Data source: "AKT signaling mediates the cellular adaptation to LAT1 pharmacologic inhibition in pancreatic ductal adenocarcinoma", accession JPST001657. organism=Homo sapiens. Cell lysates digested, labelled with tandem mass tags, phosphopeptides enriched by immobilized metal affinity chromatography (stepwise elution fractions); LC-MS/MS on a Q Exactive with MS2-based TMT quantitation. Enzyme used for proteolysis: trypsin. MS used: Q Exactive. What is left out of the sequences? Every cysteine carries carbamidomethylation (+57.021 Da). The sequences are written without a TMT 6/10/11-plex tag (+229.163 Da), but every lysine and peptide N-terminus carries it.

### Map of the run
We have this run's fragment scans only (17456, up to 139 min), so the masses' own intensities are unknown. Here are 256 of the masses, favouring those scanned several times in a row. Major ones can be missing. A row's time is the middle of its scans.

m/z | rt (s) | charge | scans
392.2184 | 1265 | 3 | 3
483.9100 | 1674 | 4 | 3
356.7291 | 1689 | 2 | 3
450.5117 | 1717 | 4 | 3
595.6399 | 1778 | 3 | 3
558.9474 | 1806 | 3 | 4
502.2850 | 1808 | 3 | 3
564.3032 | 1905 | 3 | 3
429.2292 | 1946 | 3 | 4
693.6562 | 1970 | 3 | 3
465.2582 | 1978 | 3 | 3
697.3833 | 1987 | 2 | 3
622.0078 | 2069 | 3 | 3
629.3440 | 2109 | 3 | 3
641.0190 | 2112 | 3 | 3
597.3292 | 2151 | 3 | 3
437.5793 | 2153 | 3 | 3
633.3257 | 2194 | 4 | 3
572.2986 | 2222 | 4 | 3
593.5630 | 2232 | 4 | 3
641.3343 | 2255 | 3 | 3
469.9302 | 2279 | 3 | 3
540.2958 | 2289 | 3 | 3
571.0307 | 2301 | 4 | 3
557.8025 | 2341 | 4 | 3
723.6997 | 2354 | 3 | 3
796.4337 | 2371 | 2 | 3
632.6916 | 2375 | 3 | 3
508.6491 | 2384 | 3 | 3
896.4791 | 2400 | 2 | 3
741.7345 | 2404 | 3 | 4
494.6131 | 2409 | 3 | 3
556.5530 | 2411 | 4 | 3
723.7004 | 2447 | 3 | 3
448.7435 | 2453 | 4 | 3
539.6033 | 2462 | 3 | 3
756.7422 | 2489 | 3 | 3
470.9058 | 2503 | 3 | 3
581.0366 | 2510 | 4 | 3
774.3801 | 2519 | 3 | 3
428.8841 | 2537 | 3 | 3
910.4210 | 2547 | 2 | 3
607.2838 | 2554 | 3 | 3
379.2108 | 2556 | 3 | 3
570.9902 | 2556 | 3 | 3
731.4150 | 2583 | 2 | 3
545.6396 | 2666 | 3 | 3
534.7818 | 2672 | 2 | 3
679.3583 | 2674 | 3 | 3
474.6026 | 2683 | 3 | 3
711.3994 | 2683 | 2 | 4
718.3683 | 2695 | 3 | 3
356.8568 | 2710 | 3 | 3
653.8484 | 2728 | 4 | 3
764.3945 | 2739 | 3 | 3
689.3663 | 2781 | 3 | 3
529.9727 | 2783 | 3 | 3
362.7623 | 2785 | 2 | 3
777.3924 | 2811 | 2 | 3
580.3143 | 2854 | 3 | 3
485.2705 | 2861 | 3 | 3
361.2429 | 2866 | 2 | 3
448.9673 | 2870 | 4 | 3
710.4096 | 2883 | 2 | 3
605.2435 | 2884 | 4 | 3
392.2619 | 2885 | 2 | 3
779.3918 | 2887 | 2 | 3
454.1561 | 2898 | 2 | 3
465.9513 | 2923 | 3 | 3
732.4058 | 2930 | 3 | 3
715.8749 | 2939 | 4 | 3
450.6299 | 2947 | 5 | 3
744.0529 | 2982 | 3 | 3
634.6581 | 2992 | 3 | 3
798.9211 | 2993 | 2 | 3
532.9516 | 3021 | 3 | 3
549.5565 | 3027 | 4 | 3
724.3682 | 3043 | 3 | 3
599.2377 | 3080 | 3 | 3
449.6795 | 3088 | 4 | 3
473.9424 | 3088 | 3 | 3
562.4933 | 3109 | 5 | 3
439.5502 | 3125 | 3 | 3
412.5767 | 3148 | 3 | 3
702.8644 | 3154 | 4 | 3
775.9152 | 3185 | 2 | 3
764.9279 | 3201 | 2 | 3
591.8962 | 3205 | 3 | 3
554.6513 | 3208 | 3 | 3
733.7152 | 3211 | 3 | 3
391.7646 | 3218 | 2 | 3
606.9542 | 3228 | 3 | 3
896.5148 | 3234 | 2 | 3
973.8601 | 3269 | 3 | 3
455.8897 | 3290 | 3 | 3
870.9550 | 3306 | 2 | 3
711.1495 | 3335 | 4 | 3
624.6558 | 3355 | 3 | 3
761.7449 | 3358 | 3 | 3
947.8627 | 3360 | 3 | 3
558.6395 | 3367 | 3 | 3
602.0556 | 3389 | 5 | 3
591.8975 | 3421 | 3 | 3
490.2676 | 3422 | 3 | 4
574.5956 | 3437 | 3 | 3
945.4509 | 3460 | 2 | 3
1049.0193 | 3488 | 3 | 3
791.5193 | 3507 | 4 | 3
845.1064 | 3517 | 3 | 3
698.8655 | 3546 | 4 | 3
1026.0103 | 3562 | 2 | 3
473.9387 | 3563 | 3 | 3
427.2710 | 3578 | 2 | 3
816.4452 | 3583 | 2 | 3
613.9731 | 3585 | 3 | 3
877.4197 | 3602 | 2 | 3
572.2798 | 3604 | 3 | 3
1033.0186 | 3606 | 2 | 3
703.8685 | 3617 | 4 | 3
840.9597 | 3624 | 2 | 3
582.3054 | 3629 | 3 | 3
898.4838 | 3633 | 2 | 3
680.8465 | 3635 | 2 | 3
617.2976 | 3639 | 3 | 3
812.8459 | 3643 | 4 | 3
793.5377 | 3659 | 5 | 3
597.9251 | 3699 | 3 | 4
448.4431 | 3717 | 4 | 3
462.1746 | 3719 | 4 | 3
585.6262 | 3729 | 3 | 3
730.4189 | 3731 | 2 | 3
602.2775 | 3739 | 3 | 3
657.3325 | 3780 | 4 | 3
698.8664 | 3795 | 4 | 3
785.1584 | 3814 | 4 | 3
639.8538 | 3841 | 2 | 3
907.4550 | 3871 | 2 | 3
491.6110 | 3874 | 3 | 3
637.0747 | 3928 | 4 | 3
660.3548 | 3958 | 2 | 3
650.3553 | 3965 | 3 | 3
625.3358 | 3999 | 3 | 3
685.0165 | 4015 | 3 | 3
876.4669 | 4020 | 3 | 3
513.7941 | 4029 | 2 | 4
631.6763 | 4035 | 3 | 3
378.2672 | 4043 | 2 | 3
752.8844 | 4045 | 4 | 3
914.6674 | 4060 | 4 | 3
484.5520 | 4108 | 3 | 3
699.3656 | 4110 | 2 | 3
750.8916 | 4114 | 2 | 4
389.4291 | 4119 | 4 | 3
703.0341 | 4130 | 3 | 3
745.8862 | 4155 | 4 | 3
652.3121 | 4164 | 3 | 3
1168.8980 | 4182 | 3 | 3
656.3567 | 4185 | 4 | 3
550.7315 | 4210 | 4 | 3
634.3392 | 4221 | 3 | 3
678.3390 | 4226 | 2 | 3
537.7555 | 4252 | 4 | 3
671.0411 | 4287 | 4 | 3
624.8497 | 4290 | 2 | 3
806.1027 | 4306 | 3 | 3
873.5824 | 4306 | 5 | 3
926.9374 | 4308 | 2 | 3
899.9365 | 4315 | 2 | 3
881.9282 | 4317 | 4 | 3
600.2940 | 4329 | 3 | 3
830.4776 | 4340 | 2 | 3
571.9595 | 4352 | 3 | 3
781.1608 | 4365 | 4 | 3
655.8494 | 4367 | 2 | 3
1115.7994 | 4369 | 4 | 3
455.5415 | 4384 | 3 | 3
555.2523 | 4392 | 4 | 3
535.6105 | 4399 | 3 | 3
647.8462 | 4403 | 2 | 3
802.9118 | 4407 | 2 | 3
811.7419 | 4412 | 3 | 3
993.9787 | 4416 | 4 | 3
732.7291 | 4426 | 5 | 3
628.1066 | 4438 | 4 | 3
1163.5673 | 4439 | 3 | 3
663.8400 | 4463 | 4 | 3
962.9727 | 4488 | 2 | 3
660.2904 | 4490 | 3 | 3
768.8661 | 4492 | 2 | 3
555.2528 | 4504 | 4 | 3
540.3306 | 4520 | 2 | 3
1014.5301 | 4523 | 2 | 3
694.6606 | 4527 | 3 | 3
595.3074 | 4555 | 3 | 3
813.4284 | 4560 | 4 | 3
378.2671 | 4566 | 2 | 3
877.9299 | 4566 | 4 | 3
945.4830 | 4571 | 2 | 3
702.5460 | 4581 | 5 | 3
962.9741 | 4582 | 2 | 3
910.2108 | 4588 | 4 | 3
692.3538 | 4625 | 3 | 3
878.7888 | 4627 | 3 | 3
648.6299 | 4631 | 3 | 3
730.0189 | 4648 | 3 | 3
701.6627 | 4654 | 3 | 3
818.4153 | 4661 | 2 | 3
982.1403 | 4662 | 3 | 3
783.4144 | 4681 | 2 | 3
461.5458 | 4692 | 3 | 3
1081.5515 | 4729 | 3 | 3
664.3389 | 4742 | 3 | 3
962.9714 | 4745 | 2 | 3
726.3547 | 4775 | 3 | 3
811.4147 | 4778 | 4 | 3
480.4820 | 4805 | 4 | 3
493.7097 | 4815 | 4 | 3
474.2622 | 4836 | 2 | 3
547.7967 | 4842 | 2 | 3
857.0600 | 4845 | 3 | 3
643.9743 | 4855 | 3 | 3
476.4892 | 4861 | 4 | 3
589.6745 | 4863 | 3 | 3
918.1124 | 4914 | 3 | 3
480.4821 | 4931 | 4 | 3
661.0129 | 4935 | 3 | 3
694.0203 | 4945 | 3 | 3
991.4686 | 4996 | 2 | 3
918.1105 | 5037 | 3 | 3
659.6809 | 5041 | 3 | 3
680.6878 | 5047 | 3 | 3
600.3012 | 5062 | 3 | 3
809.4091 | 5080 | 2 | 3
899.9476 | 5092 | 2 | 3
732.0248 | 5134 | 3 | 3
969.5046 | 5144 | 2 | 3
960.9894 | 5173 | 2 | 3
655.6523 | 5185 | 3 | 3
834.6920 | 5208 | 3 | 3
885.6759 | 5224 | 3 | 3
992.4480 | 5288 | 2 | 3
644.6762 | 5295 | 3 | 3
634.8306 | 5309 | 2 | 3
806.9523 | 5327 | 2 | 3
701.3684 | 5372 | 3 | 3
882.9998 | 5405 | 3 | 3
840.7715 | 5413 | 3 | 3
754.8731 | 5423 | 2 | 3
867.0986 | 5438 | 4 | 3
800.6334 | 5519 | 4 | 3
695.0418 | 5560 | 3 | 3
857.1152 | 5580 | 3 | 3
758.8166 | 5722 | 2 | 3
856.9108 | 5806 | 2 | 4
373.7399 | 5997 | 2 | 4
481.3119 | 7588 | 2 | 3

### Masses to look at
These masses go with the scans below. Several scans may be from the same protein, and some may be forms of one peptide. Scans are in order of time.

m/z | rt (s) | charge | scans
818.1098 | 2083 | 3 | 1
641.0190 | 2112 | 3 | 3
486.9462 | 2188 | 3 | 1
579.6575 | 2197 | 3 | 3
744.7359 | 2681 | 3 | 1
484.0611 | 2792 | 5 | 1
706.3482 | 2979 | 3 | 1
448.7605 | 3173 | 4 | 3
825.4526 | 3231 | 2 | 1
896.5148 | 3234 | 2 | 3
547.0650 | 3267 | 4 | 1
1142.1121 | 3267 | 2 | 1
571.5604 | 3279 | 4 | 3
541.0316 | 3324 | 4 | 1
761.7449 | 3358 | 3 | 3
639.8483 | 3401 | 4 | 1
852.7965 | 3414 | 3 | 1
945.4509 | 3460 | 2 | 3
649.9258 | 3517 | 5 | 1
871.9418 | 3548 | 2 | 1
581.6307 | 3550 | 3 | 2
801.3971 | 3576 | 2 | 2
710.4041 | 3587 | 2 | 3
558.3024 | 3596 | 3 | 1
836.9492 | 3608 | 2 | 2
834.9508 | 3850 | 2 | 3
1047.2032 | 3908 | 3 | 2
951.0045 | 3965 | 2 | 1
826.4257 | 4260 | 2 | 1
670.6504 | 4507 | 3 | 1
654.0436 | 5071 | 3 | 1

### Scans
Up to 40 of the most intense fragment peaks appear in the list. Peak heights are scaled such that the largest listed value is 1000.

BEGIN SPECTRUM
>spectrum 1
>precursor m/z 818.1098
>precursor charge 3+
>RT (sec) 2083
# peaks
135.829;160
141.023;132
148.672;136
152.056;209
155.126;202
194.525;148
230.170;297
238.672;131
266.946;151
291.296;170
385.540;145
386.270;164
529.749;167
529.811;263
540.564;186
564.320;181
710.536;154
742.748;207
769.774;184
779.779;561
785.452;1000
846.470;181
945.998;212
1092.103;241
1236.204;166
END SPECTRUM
Hits: unassigned

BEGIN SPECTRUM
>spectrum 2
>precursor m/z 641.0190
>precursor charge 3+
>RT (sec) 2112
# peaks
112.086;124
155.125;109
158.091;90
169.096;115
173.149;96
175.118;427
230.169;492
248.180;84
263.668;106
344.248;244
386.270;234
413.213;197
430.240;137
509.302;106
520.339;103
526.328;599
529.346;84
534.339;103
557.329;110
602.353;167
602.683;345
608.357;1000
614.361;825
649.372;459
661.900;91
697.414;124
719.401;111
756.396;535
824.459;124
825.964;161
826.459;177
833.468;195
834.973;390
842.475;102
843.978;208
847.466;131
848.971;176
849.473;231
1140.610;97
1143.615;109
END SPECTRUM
Hits:
1) RAS(ph)PSKPASAPASR (confidence 0.99)
Source protein: Microtubule-associated protein 4 (MAP4, P27816)
Explained peaks:
112.086,imm(R-NH3)
158.091,y(1)-NH3
169.096,int(PA)
175.118,y(1)
230.169,tag ion
263.668,b(3)-H3PO4^2
386.270,b(1)
413.213,y(4)-NH3
430.240,y(4)
526.328,b(3)-H3PO4
534.339,b(6)-H3PO4^2
557.329,y(9)^2
608.357,precursor-H3PO4^3
649.372,y(11)^2
661.900,b(9)-H3PO4^2
697.414,b(10)-H3PO4^2
719.401,y(13)-H3PO4^2
756.396,y(8)

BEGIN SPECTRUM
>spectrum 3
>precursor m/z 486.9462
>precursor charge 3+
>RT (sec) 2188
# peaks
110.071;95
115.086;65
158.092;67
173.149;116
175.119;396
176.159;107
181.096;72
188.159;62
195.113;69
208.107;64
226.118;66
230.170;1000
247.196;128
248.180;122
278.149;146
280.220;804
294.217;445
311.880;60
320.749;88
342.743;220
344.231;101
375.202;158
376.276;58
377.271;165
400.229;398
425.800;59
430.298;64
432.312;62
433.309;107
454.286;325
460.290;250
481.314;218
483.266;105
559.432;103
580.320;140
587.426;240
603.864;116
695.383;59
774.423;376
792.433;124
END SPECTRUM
Hits:
1) KPPPT(ph)PQR (confidence 0.95)
Source protein: Ras-associated and pleckstrin homology domains-containing protein 1 (RAPH1, Q70E73)
Explained peaks:
158.092,y(1)-NH3
175.119,y(1)
195.113,int(PP)
226.118,int(PQ)
230.170,tag ion
294.217,b(1)^2
342.743,b(2)^2
400.229,y(3)
454.286,precursor-H3PO4^3
481.314,b(5)-H3PO4^2
483.266,y(4)-H3PO4
559.432,a(1)
580.320,y(5)-H3PO4
587.426,b(1)
774.423,y(7)-H3PO4

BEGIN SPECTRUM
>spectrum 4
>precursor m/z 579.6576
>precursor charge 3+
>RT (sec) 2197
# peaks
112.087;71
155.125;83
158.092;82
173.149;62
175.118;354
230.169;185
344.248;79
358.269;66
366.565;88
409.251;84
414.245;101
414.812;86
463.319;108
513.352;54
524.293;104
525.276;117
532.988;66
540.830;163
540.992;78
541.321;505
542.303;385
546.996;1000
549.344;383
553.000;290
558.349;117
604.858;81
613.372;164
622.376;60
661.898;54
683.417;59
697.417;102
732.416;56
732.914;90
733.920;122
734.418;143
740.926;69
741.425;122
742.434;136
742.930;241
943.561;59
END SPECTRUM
Hits:
1) RKLS(ph)GDQPAAR (confidence 0.99)
Source protein: Treacle protein (TCOF1, Q13428)
Explained peaks:
112.087,imm(R-NH3)
158.092,y(1)-NH3
175.118,y(1)
230.169,tag ion
358.269,a(1)
414.245,y(4)
463.319,b(4)-H3PO4^2
525.276,y(5)-NH3
540.830,b(5)^2
542.303,y(5)
546.996,precursor-H3PO4^3
549.344,b(6)-H3PO4^2
613.372,b(7)-H3PO4^2
661.898,b(8)-H3PO4^2
697.417,b(9)-H3PO4^2

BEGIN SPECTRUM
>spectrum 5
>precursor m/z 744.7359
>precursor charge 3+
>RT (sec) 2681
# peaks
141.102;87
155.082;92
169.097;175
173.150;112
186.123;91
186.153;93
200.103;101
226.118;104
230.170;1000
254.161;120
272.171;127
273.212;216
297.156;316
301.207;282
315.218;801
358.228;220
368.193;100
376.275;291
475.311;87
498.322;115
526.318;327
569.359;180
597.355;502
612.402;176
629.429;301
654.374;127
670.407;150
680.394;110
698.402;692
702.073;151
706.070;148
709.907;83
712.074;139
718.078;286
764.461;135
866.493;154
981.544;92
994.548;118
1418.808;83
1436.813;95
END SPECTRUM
Hits:
1) AGPAATPAQAQAAST(ph)PRK (confidence 0.90)
2) AGPAATPAQAQAAS(ph)TPRK (confidence 0.05)
Source protein: Treacle protein (TCOF1, Q13428)
Explained peaks (first sequence):
141.102,int(PA-CO)
155.082,int(GP)
169.097,int(PA)
200.103,int(AQ)
226.118,int(GPA)
230.170,tag ion
254.161,int(PR)
273.212,a(1)
297.156,int(PAQ)
301.207,b(1)
315.218,y(3)^2
358.228,b(2)
368.193,int(PAQA)
376.275,y(1)
498.322,a(4)
526.318,b(4)
569.359,a(5)
597.355,b(5)
612.402,y(3)-NH3
629.429,y(3)
670.407,a(6)
680.394,b(6)-H2O
698.402,b(6)
712.074,precursor-H3PO4^3
866.493,b(8)
994.548,b(9)
1436.813,y(12)-H3PO4

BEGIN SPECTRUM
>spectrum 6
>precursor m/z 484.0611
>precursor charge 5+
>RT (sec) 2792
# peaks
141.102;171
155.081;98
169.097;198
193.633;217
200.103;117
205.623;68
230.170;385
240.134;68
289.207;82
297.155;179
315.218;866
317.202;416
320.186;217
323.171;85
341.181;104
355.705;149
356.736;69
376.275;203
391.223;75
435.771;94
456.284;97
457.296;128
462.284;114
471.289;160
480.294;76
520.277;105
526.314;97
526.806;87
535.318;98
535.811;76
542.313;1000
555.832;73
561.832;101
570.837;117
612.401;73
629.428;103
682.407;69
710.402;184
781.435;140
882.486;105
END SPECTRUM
Against scan 5, the neutral mass is about 184.08 Da heavier. Shared peaks include that scan's y(1), y(3) and y(3)^2. Shifted by that mass: scan 5's b(2) to 542.313 (b(4) here), b(4) to 710.402 (b(6) here), b(5) to 781.435 (b(7) here), b(6) to 882.486 (b(8) here).
Hits:
1) SPAGPAATPAQAQAAST(ph)PRK (confidence 0.95)
Source protein: Treacle protein (TCOF1, Q13428)
Explained peaks:
141.102,int(PA-CO)
155.081,int(GP)
169.097,int(PA)
200.103,int(AQ)
230.170,tag ion
240.134,int(PAA)
289.207,a(1)
297.155,int(PAQ)
315.218,y(3)^2
317.202,b(1)
323.171,int(PAGP)
341.181,int(PAAT)
356.736,y(4)-H3PO4^2
376.275,y(1)
435.771,y(6)-H3PO4^2
457.296,a(3)
471.289,y(7)-H3PO4^2
520.277,y(7)^2
535.318,y(8)-H3PO4^2
542.313,b(4)
570.837,y(9)-H3PO4^2
612.401,y(3)-NH3
629.428,y(3)
682.407,a(6)
710.402,b(6)
781.435,b(7)
882.486,b(8)

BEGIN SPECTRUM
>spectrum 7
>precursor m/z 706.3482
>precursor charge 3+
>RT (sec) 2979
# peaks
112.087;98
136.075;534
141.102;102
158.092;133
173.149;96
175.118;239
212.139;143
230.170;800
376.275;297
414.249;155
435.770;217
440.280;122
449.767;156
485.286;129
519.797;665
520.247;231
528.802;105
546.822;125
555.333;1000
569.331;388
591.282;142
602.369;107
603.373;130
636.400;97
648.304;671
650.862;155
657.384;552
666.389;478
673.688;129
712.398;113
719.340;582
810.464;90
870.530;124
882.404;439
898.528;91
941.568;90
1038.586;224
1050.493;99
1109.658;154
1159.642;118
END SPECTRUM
Hits:
1) ARPVSSAAS(ph)VYAGAGGSGSR (confidence 0.99)
Source protein: Keratin, type I cytoskeletal 18 (KRT18, P05783) (or a close relative)
Explained peaks:
112.087,imm(R-NH3)
136.075,imm(Y)
158.092,y(1)-NH3
175.118,y(1)
230.170,tag ion
414.249,b(6)^2
440.280,b(2)-NH3
449.767,b(7)^2
485.286,b(8)^2
519.797,b(9)-H3PO4^2
520.247,y(6)
569.331,b(10)-H3PO4^2
591.282,y(7)
636.400,b(4)-NH3
648.304,y(8)
650.862,b(11)-H3PO4^2
673.688,precursor-H3PO4^3
719.340,y(9)
810.464,b(6)-NH3
870.530,a(7)
882.404,y(10)
898.528,b(7)
1038.586,b(9)-H3PO4
1050.493,y(12)-H3PO4

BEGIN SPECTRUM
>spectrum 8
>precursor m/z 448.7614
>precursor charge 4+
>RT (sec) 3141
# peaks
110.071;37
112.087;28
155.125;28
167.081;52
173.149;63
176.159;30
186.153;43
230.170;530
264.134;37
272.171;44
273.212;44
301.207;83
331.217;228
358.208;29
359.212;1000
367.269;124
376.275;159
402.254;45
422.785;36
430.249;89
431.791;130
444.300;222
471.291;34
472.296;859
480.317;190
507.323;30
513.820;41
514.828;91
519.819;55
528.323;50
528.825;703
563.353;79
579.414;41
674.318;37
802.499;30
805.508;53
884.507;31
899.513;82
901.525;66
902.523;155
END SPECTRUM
Hits:
1) ELPPS(ph)PEKK (confidence 0.99)
Source protein: Microtubule-associated protein 4 (MAP4, P27816)
Explained peaks:
230.170,tag ion
331.217,a(1)
359.212,b(1)
367.269,y(2)^2
376.275,y(1)
422.785,y(3)-H2O^2
431.791,y(3)^2
444.300,a(2)
472.296,b(2)
480.317,y(4)^2
514.828,y(5)-H3PO4^2
563.353,y(6)-H3PO4^2

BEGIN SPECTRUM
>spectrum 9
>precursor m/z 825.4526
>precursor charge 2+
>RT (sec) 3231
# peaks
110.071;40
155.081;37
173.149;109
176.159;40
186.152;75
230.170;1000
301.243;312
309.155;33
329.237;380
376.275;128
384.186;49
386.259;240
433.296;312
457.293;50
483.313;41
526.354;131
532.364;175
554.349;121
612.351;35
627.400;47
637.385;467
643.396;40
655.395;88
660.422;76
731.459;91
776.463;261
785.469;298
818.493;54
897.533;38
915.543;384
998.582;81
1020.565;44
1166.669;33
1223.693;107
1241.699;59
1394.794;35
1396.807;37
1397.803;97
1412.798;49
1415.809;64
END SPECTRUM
Hits:
1) VGPAT(ph)PSAQVGK (confidence 0.99)
Source protein: Treacle protein (TCOF1, Q13428)
Explained peaks:
155.081,int(GP)
230.170,tag ion
301.243,a(1)
329.237,b(1)
376.275,y(1)
384.186,int(PSAQ)
386.259,b(2)
433.296,y(2)
483.313,b(3)
526.354,a(4)
532.364,y(3)
554.349,b(4)
612.351,y(11)-H3PO4^2
637.385,b(5)-H3PO4
643.396,y(4)-NH3
660.422,y(4)
731.459,y(5)
776.463,precursor-H3PO4^2
818.493,y(6)
897.533,y(7)-H2O
915.543,y(7)
998.582,y(8)-H3PO4
1020.565,b(9)-H3PO4
1166.669,y(10)-H3PO4
1223.693,y(11)-H3PO4

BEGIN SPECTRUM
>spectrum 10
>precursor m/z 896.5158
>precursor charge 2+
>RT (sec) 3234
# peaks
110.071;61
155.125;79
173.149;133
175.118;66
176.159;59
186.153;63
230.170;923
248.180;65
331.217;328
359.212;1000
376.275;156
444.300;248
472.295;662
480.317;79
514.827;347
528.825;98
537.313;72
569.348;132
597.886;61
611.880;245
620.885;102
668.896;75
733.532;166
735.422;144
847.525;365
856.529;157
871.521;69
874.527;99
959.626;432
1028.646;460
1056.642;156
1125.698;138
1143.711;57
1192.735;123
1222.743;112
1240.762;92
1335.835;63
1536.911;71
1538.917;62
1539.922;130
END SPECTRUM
Same neutral mass as scan 8, in a different charge state, but 2 min later. Shared peaks include scan 8's b(1), b(2), y(1) and y(4)^2.
Hits:
1) ELPPS(ph)PEKK (confidence 0.99)
Source protein: Microtubule-associated protein 4 (MAP4, P27816)
Explained peaks:
230.170,tag ion
331.217,a(1)
359.212,b(1)
376.275,y(1)
444.300,a(2)
472.295,b(2)
480.317,y(4)^2
514.827,y(5)-H3PO4^2
569.348,b(3)
611.880,y(7)-H3PO4^2
733.532,y(2)
735.422,b(5)-H3PO4
847.525,precursor-H3PO4^2
959.626,y(4)
1028.646,y(5)-H3PO4
1125.698,y(6)-H3PO4
1222.743,y(7)-H3PO4
1335.835,y(8)-H3PO4

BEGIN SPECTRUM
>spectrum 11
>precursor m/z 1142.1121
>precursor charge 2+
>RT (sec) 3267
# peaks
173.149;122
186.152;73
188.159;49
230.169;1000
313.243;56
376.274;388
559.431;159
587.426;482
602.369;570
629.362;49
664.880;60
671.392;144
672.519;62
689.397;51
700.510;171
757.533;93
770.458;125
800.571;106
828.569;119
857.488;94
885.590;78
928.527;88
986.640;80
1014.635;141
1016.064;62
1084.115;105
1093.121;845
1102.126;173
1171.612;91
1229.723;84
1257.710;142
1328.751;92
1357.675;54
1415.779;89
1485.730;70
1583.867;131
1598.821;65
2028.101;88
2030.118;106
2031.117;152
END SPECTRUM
Hits:
1) KLGAGEGGEASVS(ph)PEK (confidence 0.99)
Source protein: Treacle protein (TCOF1, Q13428)
Explained peaks:
230.169,tag ion
376.274,y(1)
559.431,a(1)
587.426,b(1)
602.369,y(3)
629.362,b(9)^2
664.880,b(10)^2
671.392,y(4)-H3PO4
672.519,a(2)
700.510,b(2)
757.533,b(3)
770.458,y(5)-H3PO4
800.571,a(4)
828.569,b(4)
857.488,y(6)-H3PO4
885.590,b(5)
928.527,y(7)-H3PO4
986.640,a(6)
1014.635,b(6)
1093.121,precursor-H3PO4^2
1171.612,y(10)-H3PO4
1229.723,a(9)
1257.710,b(9)
1328.751,b(10)
1357.675,y(12)-H3PO4
1415.779,b(11)
1485.730,y(14)-H3PO4
1583.867,b(13)-H3PO4
1598.821,y(15)-H3PO4

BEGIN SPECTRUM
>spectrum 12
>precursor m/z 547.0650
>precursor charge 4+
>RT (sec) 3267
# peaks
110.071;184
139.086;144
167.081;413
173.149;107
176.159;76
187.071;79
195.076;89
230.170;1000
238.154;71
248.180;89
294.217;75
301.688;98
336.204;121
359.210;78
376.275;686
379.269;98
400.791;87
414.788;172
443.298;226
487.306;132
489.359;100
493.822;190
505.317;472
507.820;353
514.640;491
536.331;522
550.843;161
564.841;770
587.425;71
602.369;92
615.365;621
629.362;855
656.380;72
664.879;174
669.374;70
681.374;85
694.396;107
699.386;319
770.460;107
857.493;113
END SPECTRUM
Against scan 11, this peptide measures about 97.98 Da lighter. Recurring here: scan 11's b(1), b(9)^2, b(10)^2, y(1) and y(3).
Hits:
1) KLGAGEGGEASVS(-h2o)PEK (confidence 0.50)
2) KLGAGEGGEAS(-h2o)VSPEK (confidence 0.40)
Source protein: Treacle protein (TCOF1, Q13428)
Explained peaks (first sequence):
139.086,int(S(-h2o)P-CO)
167.081,int(S(-h2o)P)
187.071,int(GE)
230.170,tag ion
294.217,b(1)^2
301.688,y(3)^2
376.275,y(1)
379.269,b(3)^2
414.788,b(4)^2
443.298,b(5)^2
487.306,y(2)-H2O
505.317,y(2)
507.820,b(6)^2
536.331,b(7)^2
564.841,b(8)^2
587.425,b(1)
602.369,y(3)
629.362,b(9)^2
664.879,b(10)^2
699.386,b(11)-H2O^2
770.460,y(5)
857.493,y(6)

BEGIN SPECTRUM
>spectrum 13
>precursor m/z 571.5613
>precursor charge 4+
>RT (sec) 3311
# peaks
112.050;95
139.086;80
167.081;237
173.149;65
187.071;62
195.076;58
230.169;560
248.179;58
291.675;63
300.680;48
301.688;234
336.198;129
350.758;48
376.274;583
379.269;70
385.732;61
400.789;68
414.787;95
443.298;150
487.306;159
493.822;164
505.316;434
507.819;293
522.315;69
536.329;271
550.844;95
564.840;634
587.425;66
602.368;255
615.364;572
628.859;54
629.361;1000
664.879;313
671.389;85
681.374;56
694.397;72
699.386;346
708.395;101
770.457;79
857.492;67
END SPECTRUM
Same neutral mass as scan 11, in a different charge state. Recurring here: that scan's b(1), b(9)^2, b(10)^2, y(1) and y(3).
Hits:
1) KLGAGEGGEASVS(ph)PEK (confidence 0.99)
Source protein: Treacle protein (TCOF1, Q13428)
Explained peaks:
187.071,int(GE)
230.169,tag ion
301.688,y(3)^2
336.198,y(4)-H3PO4^2
350.758,b(2)^2
376.274,y(1)
379.269,b(3)^2
385.732,y(5)-H3PO4^2
414.787,b(4)^2
443.298,b(5)^2
487.306,y(2)-H2O
505.316,y(2)
507.819,b(6)^2
536.329,b(7)^2
564.840,b(8)^2
587.425,b(1)
602.368,y(3)
629.361,b(9)^2
664.879,b(10)^2
671.389,y(4)-H3PO4
699.386,b(11)-H2O^2
708.395,b(11)^2
770.457,y(5)-H3PO4
857.492,y(6)-H3PO4

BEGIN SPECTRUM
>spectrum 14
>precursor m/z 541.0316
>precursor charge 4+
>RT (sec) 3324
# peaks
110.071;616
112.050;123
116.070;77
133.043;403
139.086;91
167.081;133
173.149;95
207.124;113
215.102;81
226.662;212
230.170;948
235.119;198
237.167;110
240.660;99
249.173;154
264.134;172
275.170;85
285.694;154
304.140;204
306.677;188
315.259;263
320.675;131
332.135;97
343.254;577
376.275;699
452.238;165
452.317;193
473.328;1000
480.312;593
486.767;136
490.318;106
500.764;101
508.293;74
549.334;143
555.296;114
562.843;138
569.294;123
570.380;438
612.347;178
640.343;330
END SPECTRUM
Hits:
1) LHCPPS(ph)PHLENPPK (confidence 0.99)
Source protein: Inactive histone-lysine N-methyltransferase 2E (KMT2E, Q8IZD2)
Explained peaks:
110.071,imm(H)
133.043,imm(C(cam))
207.124,int(PH-CO)
230.170,tag ion
235.119,int(PH)
237.167,y(2)^2
240.660,b(2)^2
285.694,y(3)^2
315.259,a(1)
320.675,b(3)^2
343.254,b(1)
376.275,y(1)
452.238,b(6)-H3PO4^2
452.317,a(2)
473.328,y(2)
480.312,b(2)
500.764,b(7)-H3PO4^2
569.294,b(8)-H3PO4^2
570.380,y(3)
612.347,a(3)
640.343,b(3)

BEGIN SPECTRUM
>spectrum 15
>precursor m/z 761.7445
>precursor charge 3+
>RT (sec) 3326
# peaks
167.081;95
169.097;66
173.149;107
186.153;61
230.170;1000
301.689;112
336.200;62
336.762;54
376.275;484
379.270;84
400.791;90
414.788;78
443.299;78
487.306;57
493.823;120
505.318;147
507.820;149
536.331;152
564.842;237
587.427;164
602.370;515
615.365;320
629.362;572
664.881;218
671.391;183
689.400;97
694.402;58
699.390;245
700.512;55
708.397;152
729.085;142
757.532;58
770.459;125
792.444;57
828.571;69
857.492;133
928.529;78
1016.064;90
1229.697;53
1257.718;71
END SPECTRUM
Same neutral mass as scan 11, at another charge. Shared peaks include scan 11's b(2), b(3), b(4), b(9), b(9)^2, b(10)^2, y(1) and y(3).
Hits:
1) KLGAGEGGEASVS(ph)PEK (confidence 0.98)
Source protein: Treacle protein (TCOF1, Q13428)
Explained peaks:
230.170,tag ion
301.689,y(3)^2
336.200,y(4)-H3PO4^2
376.275,y(1)
379.270,b(3)^2
414.788,b(4)^2
443.299,b(5)^2
487.306,y(2)-H2O
505.318,y(2)
507.820,b(6)^2
536.331,b(7)^2
564.842,b(8)^2
587.427,b(1)
602.370,y(3)
629.362,b(9)^2
664.881,b(10)^2
671.391,y(4)-H3PO4
699.390,b(11)-H2O^2
700.512,b(2)
708.397,b(11)^2
729.085,precursor-H3PO4^3
757.532,b(3)
770.459,y(5)-H3PO4
792.444,b(13)-H3PO4^2
828.571,b(4)
857.492,y(6)-H3PO4
928.529,y(7)-H3PO4
1257.718,b(9)

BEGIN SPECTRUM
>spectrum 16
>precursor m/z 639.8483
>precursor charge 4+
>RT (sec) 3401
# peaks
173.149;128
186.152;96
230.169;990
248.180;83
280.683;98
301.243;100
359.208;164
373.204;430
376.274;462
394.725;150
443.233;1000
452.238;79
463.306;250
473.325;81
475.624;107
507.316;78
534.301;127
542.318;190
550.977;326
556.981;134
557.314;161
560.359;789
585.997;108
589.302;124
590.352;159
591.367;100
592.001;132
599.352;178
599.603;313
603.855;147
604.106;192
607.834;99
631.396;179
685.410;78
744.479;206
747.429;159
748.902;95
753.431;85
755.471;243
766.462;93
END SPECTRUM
Hits:
1) ETERAS(ph)PIKM(ox)DLAPSK (confidence 0.99)
Source protein: Microtubule-associated protein 4 (MAP4, P27816)
Explained peaks:
230.169,tag ion
280.683,y(3)^2
359.208,b(1)
373.204,b(4)^2
376.274,y(1)
443.233,b(6)-H3PO4^2
463.306,y(2)
560.359,y(3)
589.302,b(3)
631.396,y(4)
744.479,y(5)

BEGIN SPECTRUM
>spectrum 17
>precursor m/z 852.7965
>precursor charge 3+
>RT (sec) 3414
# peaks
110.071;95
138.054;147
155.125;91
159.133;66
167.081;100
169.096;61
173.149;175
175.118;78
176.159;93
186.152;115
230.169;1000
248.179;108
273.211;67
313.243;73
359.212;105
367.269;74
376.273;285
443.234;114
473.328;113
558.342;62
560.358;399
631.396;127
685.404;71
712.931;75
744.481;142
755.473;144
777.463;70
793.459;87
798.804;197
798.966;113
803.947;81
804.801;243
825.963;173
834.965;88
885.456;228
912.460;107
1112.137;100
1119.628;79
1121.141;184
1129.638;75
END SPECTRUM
The same neutral mass as scan 16, at another charge and at about the same time. Recurring here: that scan's b(1), y(1), y(3), y(4) and y(5).
Hits:
1) ETERAS(ph)PIKM(ox)DLAPSK (confidence 0.70)
2) ET(ph)ERASPIKM(ox)DLAPSK (confidence 0.20)
Source protein: Microtubule-associated protein 4 (MAP4, P27816)
Explained peaks (first sequence):
230.169,tag ion
359.212,b(1)
376.273,y(1)
443.234,b(6)-H3PO4^2
560.358,y(3)
631.396,y(4)
744.481,y(5)
885.456,b(6)-H3PO4

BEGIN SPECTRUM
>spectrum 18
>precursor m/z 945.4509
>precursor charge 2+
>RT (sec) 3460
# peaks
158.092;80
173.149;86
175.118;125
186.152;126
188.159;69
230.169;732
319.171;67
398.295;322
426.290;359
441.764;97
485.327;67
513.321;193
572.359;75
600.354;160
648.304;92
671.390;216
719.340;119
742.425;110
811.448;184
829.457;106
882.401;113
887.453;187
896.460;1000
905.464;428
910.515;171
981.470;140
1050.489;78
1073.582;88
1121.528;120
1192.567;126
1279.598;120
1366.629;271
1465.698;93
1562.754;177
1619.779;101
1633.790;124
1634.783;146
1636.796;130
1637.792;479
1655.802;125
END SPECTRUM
Against scan 7, this peptide measures about 227.14 Da lighter. The peaks in common include that scan's y(1), y(8), y(9) and y(10). Shifted by that mass: that scan's b(7) to 671.390 (b(5) here).
Hits:
1) PVSSAAS(ph)VYAGAGGSGSR (confidence 0.99)
Source protein: Keratin, type I cytoskeletal 18 (KRT18, P05783) (or a close relative)
Explained peaks:
158.092,y(1)-NH3
175.118,y(1)
230.169,tag ion
319.171,y(3)
398.295,a(2)
426.290,b(2)
485.327,a(3)
513.321,b(3)
572.359,a(4)
600.354,b(4)
648.304,y(8)
671.390,b(5)
719.340,y(9)
742.425,b(6)
811.448,b(7)-H3PO4
882.401,y(10)
896.460,precursor-H3PO4^2
910.515,b(8)-H3PO4
981.470,y(11)
1050.489,y(12)-H3PO4
1073.582,b(9)-H3PO4
1121.528,y(13)-H3PO4
1192.567,y(14)-H3PO4
1279.598,y(15)-H3PO4
1366.629,y(16)-H3PO4
1465.698,y(17)-H3PO4

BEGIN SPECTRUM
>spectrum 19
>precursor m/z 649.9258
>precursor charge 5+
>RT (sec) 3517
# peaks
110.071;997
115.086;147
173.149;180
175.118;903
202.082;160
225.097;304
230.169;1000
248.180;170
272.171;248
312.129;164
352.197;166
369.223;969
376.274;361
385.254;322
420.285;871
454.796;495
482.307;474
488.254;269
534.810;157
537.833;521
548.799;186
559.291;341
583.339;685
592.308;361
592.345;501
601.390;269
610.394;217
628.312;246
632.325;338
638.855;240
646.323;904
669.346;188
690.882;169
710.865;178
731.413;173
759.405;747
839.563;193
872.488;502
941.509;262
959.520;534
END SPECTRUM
Hits:
1) EEASLLSHSPGTSNQSQPCS(ph)PKPIR (confidence 0.99)
Source protein: mRNA (2'-O-methyladenosine-N(6)-)-methyltransferase (PCIF1, Q9H4Z3)
Explained peaks:
110.071,imm(H)
175.118,y(1)
202.082,int(SN)
225.097,int(SH)
230.169,tag ion
312.129,int(SHS)
385.254,y(3)
420.285,y(5)^2
454.796,y(6)-H3PO4^2
488.254,b(2)
534.810,y(7)-H3PO4^2
559.291,b(3)
583.339,y(8)-H3PO4^2
592.308,b(9)^2
628.312,b(4)-H2O
632.325,y(8)^2
646.323,b(4)
669.346,b(11)^2
690.882,y(10)-H3PO4^2
710.865,b(12)-H2O^2
731.413,a(5)
759.405,b(5)
839.563,y(5)
872.488,b(6)
941.509,b(7)-H2O
959.520,b(7)

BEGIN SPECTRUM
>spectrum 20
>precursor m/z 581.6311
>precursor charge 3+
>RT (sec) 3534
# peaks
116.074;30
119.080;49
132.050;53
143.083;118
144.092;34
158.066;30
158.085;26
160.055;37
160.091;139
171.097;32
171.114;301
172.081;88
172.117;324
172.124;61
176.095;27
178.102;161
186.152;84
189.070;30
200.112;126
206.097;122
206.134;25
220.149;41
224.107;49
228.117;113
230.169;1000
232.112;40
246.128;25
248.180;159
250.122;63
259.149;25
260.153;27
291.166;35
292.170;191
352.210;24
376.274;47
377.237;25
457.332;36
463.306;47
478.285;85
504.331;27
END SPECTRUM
Hits:
1) FTPPAESGS(ph)PSK (confidence 0.70)
2) FTPPAES(ph)GSPSK (confidence 0.15)
3) none of these (confidence 0.15)
Source protein: Ras-associated and pleckstrin homology domains-containing protein 1 (RAPH1, Q70E73)
Explained peaks (first sequence):
230.169,tag ion
376.274,y(1)
377.237,b(1)
463.306,y(2)
478.285,b(2)

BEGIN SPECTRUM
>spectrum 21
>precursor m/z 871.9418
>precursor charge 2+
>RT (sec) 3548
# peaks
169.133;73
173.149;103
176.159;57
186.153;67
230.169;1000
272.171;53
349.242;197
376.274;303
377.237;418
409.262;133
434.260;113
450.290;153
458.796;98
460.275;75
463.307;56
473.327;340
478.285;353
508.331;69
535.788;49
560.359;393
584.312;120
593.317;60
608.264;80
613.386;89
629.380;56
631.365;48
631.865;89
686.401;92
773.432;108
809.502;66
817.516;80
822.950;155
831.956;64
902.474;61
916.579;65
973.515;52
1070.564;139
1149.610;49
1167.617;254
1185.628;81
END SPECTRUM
Hits:
1) FTPPAESGS(ph)PSK (confidence 0.95)
Source protein: Ras-associated and pleckstrin homology domains-containing protein 1 (RAPH1, Q70E73)
Explained peaks:
230.169,tag ion
349.242,a(1)
376.274,y(1)
377.237,b(1)
450.290,a(2)
460.275,b(2)-H2O
463.307,y(2)
478.285,b(2)
535.788,y(9)-H3PO4^2
560.359,y(3)
584.312,y(10)-H3PO4^2
629.380,y(4)-H3PO4
686.401,y(5)-H3PO4
773.432,y(6)-H3PO4
822.950,precursor-H3PO4^2
902.474,y(7)-H3PO4
973.515,y(8)-H3PO4
1070.564,y(9)-H3PO4
1167.617,y(10)-H3PO4

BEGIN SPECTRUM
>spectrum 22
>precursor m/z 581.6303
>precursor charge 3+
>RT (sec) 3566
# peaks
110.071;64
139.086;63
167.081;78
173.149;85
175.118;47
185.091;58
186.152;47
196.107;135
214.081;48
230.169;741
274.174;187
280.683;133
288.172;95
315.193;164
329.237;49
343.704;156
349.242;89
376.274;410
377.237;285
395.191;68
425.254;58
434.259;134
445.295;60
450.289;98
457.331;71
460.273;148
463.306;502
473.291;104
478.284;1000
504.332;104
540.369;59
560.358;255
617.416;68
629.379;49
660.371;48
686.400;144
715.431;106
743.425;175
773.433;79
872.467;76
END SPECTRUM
Same neutral mass as scan 21, at another charge and at about the same time. The peaks in common include that scan's b(1), b(2), y(1), y(2) and y(3).
Hits:
1) FTPPAESGS(ph)PSK (confidence 0.99)
Source protein: Ras-associated and pleckstrin homology domains-containing protein 1 (RAPH1, Q70E73)
Explained peaks:
167.081,int(PS-H2O)
185.091,int(PS)
230.169,tag ion
280.683,y(3)^2
315.193,y(4)-H3PO4^2
343.704,y(5)-H3PO4^2
349.242,a(1)
376.274,y(1)
377.237,b(1)
395.191,int(PPAE)
445.295,y(2)-H2O
450.289,a(2)
460.273,b(2)-H2O
463.306,y(2)
478.284,b(2)
560.358,y(3)
629.379,y(4)-H3PO4
686.400,y(5)-H3PO4
715.431,a(5)
743.425,b(5)
773.433,y(6)-H3PO4
872.467,b(6)

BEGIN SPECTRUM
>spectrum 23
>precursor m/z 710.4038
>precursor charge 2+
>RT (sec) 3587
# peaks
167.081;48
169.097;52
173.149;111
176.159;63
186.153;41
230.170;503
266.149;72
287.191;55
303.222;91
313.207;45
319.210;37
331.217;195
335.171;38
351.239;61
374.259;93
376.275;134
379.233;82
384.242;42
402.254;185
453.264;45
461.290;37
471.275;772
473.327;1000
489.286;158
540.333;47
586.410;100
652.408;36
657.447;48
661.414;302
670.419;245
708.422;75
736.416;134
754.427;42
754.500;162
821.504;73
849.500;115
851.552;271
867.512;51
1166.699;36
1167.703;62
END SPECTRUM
Hits:
1) TAS(ph)PPALPK (confidence 0.99)
Source protein: PR domain zinc finger protein 2 (PRDM2, Q13029)
Explained peaks:
169.097,int(PA)
230.170,tag ion
266.149,int(PPA)
303.222,a(1)
331.217,b(1)
374.259,a(2)
376.275,y(1)
379.233,int(PPAL)
384.242,b(2)-H2O
402.254,b(2)
471.275,b(3)-H3PO4
473.327,y(2)
586.410,y(3)
657.447,y(4)
661.414,precursor-H3PO4^2
736.416,b(6)-H3PO4
754.500,y(5)
849.500,b(7)-H3PO4
851.552,y(6)

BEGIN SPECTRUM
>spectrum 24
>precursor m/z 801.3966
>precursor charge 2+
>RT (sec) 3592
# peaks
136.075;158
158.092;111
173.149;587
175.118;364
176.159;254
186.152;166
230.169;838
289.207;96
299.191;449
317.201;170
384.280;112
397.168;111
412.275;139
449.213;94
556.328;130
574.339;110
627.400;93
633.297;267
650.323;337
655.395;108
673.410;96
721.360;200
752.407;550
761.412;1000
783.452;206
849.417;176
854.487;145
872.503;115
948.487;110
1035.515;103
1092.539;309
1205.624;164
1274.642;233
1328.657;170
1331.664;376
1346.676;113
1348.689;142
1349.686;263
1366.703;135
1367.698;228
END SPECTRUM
Hits:
1) S(ph)LGSVQAPSYGAR (confidence 0.99)
Source protein: Keratin, type I cytoskeletal 18 (KRT18, P05783) (or a close relative)
Explained peaks:
136.075,imm(Y)
158.092,y(1)-NH3
175.118,y(1)
230.169,tag ion
397.168,b(1)
412.275,b(2)-H3PO4
449.213,y(4)-NH3
556.328,b(4)-H3PO4
633.297,y(6)-NH3
650.323,y(6)
655.395,b(5)-H3PO4
721.360,y(7)
752.407,precursor-H3PO4^2
783.452,b(6)-H3PO4
849.417,y(8)
854.487,b(7)-H3PO4
948.487,y(9)
1035.515,y(10)
1092.539,y(11)
1205.624,y(12)

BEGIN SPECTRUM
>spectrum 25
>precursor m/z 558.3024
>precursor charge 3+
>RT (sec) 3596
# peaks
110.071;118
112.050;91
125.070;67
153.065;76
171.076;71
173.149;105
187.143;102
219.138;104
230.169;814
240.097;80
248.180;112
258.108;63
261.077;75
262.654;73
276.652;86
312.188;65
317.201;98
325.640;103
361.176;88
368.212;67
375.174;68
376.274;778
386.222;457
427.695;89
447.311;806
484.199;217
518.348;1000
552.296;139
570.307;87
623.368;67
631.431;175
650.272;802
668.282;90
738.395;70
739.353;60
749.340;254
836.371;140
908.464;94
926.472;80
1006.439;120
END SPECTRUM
Hits:
1) SS(ph)PSVSSTLAAK (confidence 0.98)
Source protein: Treacle protein (TCOF1, Q13428)
Explained peaks:
230.169,tag ion
317.201,b(1)
376.274,y(1)
386.222,b(2)-H3PO4
447.311,y(2)
484.199,b(2)
518.348,y(3)
552.296,precursor-H2O^3
570.307,b(4)-H3PO4
631.431,y(4)
650.272,b(4)-H2O
668.282,b(4)
749.340,b(5)-H2O
836.371,b(6)-H2O

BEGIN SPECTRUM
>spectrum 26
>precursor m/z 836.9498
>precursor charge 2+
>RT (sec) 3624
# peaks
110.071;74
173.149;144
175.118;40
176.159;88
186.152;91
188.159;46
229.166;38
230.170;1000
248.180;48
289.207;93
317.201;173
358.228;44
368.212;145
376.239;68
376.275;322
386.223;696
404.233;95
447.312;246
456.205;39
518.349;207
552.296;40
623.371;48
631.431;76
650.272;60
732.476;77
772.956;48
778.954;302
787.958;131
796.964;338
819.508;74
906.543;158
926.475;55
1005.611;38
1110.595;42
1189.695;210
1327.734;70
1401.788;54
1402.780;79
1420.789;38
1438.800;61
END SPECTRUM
The same neutral mass as scan 25, at another charge and at about the same time. Shared peaks include that scan's b(1), y(1), y(2), y(3) and y(4).
Hits:
1) SS(ph)PSVSSTLAAK (confidence 0.95)
Source protein: Treacle protein (TCOF1, Q13428)
Explained peaks:
230.170,tag ion
289.207,a(1)
317.201,b(1)
376.275,y(1)
386.223,b(2)-H3PO4
447.312,y(2)
456.205,a(2)
518.349,y(3)
631.431,y(4)
650.272,b(4)-H2O
732.476,y(5)
787.958,precursor-H3PO4^2
819.508,y(6)
906.543,y(7)
1005.611,y(8)
1189.695,y(10)

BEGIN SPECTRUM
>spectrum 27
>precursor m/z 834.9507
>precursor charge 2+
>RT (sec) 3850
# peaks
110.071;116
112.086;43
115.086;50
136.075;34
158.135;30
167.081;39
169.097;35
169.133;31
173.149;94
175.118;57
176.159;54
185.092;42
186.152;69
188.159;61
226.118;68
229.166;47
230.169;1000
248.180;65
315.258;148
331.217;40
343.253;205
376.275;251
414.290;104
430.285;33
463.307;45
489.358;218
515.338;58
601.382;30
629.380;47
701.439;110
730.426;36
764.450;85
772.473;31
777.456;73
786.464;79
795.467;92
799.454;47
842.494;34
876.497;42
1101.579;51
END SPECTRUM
Hits:
1) LATNTS(ph)APDLK (confidence 0.95)
Source protein: Microtubule-associated protein 4 (MAP4, P27816)
Explained peaks:
230.169,tag ion
315.258,a(1)
343.253,b(1)
376.275,y(1)
414.290,b(2)
489.358,y(2)
515.338,b(3)
601.382,a(4)
629.380,b(4)
701.439,y(4)
730.426,b(5)
772.473,y(5)
799.454,b(6)-H3PO4

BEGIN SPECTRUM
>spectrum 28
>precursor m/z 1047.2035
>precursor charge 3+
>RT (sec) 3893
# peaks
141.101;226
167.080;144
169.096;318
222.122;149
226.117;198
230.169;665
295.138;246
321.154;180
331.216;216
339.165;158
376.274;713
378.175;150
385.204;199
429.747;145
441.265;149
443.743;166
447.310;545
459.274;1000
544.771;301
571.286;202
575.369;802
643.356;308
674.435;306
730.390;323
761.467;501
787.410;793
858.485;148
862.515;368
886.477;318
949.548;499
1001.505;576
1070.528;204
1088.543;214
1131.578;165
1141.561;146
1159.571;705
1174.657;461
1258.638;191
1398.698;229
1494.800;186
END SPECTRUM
Hits:
1) TQPSSGVDSAVGTLPATS(ph)PQSTSVQAK (confidence 0.65)
2) TQPSSGVDSAVGT(ph)LPATSPQSTSVQAK (confidence 0.20)
3) TQPSSGVDSAVGTLPAT(ph)SPQSTSVQAK (confidence 0.10)
Source protein: Treacle protein (TCOF1, Q13428)
Explained peaks (first sequence):
141.101,int(PA-CO)
169.096,int(PA)
226.117,int(QP)
230.169,tag ion
331.216,b(1)
376.274,y(1)
441.265,b(2)-H2O
447.310,y(2)
459.274,b(2)
575.369,y(3)
643.356,b(4)
674.435,y(4)
730.390,b(5)
761.467,y(5)
787.410,b(6)
858.485,a(7)
862.515,y(6)
886.477,b(7)
949.548,y(7)
1001.505,b(8)
1070.528,b(9)-H2O
1088.543,b(9)
1131.578,a(10)
1141.561,b(10)-H2O
1159.571,b(10)
1174.657,y(9)
1258.638,b(11)
1398.698,b(13)-H2O

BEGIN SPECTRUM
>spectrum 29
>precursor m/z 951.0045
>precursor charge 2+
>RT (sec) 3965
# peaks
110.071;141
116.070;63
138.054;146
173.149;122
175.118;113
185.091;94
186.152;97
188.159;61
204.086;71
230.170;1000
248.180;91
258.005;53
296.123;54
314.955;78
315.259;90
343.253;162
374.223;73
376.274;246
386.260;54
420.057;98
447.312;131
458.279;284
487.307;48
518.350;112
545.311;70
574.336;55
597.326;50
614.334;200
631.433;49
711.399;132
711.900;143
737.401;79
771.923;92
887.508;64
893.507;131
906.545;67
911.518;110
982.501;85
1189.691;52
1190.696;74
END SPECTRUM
Compared with scan 25, this peptide measures about 228.11 Da heavier. The peaks in common include that scan's y(1), y(2), y(3) and y(4). Shifted by that mass: scan 25's b(1) to 545.311 (b(3) here).
Hits:
1) LDSS(ph)PSVSSTLAAK (confidence 0.98)
Source protein: Treacle protein (TCOF1, Q13428)
Explained peaks:
230.170,tag ion
315.259,a(1)
343.253,b(1)
376.274,y(1)
447.312,y(2)
458.279,b(2)
518.350,y(3)
545.311,b(3)
614.334,b(4)-H3PO4
631.433,y(4)
906.545,y(7)
1189.691,y(10)
1190.696,y(10) M+1

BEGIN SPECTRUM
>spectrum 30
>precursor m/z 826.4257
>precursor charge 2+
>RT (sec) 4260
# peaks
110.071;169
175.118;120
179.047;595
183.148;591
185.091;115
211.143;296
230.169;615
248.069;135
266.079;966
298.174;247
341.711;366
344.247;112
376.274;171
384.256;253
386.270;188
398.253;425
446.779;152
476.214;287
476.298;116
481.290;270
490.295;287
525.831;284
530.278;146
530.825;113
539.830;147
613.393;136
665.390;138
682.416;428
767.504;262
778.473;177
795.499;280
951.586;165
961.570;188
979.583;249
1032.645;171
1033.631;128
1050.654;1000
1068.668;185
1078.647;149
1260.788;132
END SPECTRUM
Hits:
1) RVQS(ph)LPSVPLSC (confidence 0.99)
Source protein: Patatin-like phospholipase domain-containing protein 2 (PNPLA2, Q96AD5)
Explained peaks:
179.047,y(1)
230.169,tag ion
248.069,y(2)-H2O
266.079,y(2)
298.174,int(LPS)
386.270,b(1)
446.779,b(6)-H3PO4^2
476.214,y(4)
490.295,b(7)-H3PO4^2
530.278,b(7)-H2O^2
539.830,b(8)-H3PO4^2
613.393,b(3)
682.416,b(4)-H3PO4
795.499,b(5)-H3PO4
979.583,b(7)-H3PO4
1078.647,b(8)-H3PO4

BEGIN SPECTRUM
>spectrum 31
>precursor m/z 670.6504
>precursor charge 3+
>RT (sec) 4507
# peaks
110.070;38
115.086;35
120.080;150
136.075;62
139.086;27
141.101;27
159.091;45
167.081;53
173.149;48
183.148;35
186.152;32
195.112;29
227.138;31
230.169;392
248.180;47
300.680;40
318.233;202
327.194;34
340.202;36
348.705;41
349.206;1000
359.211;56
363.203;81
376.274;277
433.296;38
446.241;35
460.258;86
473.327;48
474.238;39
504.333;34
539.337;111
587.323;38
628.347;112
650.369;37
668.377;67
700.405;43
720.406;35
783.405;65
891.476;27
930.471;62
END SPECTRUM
Hits:
1) ETVS(ph)PPCFDEYK (confidence 0.99)
Source protein: PR domain zinc finger protein 2 (PRDM2, Q13029)
Explained peaks:
120.080,imm(F)
136.075,imm(Y)
230.169,tag ion
359.211,b(1)
376.274,y(1)
460.258,b(2)
539.337,y(2)
628.347,b(4)-H3PO4
650.369,y(3)-H2O
668.377,y(3)
783.405,y(4)
930.471,y(5)

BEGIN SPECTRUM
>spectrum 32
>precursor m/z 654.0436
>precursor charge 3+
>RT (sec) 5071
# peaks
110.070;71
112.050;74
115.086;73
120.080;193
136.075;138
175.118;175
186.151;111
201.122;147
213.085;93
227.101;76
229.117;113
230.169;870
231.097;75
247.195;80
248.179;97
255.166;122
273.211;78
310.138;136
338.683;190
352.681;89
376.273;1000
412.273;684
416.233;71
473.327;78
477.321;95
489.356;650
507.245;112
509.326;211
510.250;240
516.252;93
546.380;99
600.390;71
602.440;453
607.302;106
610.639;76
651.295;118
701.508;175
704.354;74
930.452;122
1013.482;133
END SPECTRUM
Hits:
1) VT(ph)PPPETEVVLIK (confidence 0.99)
Source protein: Microtubule-associated protein 4 (MAP4, P27816)
Explained peaks:
201.122,int(EV-CO)
213.085,int(ET-H2O)
227.101,int(PE)
229.117,int(EV)
230.169,tag ion
231.097,int(ET)
376.273,y(1)
412.273,b(2)-H3PO4
489.356,y(2)
509.326,b(3)-H3PO4
510.250,b(2)
602.440,y(3)
607.302,b(3)
651.295,int(PPPETE)
701.508,y(4)
704.354,b(4)
930.452,b(6)
1013.482,b(7)-H2O

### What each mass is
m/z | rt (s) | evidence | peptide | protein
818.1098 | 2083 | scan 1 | unlabelled | -
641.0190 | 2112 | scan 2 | RAS(ph)PSKPASAPASR | MAP4
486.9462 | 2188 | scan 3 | KPPPT(ph)PQR | RAPH1
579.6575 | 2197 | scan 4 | RKLS(ph)GDQPAAR | TCOF1
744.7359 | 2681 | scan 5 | AGPAATPAQAQAAST(ph)PRK (site uncertain) | TCOF1
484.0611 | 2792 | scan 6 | SPAGPAATPAQAQAAST(ph)PRK | TCOF1
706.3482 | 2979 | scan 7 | ARPVSSAAS(ph)VYAGAGGSGSR | KRT18 (or a close relative)
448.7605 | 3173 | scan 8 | ELPPS(ph)PEKK | MAP4
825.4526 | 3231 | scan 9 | VGPAT(ph)PSAQVGK | TCOF1
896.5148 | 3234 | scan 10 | ELPPS(ph)PEKK | MAP4
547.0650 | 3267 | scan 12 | KLGAGEGGEASVS(-h2o)PEK (site uncertain) | TCOF1
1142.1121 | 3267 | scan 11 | KLGAGEGGEASVS(ph)PEK | TCOF1
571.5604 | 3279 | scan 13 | KLGAGEGGEASVS(ph)PEK | TCOF1
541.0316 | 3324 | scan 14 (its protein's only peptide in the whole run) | LHCPPS(ph)PHLENPPK | KMT2E (rests on one peptide)
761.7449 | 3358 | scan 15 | KLGAGEGGEASVS(ph)PEK | TCOF1
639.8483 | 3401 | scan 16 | ETERAS(ph)PIKM(ox)DLAPSK | MAP4
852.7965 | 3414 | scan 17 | ETERAS(ph)PIKM(ox)DLAPSK (site uncertain) | MAP4
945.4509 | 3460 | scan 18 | PVSSAAS(ph)VYAGAGGSGSR | KRT18 (or a close relative)
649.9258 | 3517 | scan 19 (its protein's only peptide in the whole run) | EEASLLSHSPGTSNQSQPCS(ph)PKPIR | PCIF1 (rests on one peptide)
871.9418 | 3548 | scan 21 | FTPPAESGS(ph)PSK | RAPH1
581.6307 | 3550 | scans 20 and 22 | FTPPAESGS(ph)PSK | RAPH1
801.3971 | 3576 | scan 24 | S(ph)LGSVQAPSYGAR | KRT18 (or a close relative)
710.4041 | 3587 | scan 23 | TAS(ph)PPALPK | PRDM2
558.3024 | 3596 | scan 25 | SS(ph)PSVSSTLAAK | TCOF1
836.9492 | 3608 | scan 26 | SS(ph)PSVSSTLAAK | TCOF1
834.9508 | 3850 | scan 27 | LATNTS(ph)APDLK | MAP4
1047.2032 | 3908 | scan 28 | TQPSSGVDSAVGTLPATS(ph)PQSTSVQAK (site uncertain) | TCOF1
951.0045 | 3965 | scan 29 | LDSS(ph)PSVSSTLAAK | TCOF1
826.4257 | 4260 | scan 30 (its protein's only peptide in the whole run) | RVQS(ph)LPSVPLSC | PNPLA2 (rests on one peptide)
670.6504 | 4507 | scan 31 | ETVS(ph)PPCFDEYK | PRDM2
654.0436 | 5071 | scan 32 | VT(ph)PPPETEVVLIK | MAP4

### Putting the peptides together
- Scans 2, 8, 10, 16, 17, 27 and 32: 5 peptides of Microtubule-associated protein 4 (MAP4, P27816). These scans cover residues 353-368, 520-532, 692-700, 785-798 and 923-933 of its 1152 residues.
- Scans 3, 20, 21 and 22: 2 peptides of Ras-associated and pleckstrin homology domains-containing protein 1 (RAPH1, Q70E73). These scans cover residues 970-977 and 1004-1015 of its 1250 residues.
- Scans 4, 5, 6, 9, 11, 12, 13, 15, 25, 26, 28 and 29: 8 peptides of Treacle protein (TCOF1, Q13428). These scans cover residues 529-540, 967-986, 1094-1120, 1225-1238, 1347-1357 and 1366-1381 of its 1488 residues.
- Scans 7, 18 and 24: 3 peptides of Keratin, type I cytoskeletal 18 (KRT18, P05783). These scans cover residues 15-45 of its 430 residues.
- Scans 23 and 31: 2 peptides of PR domain zinc finger protein 2 (PRDM2, Q13029). These scans cover residues 641-649 and 793-804 of its 1718 residues.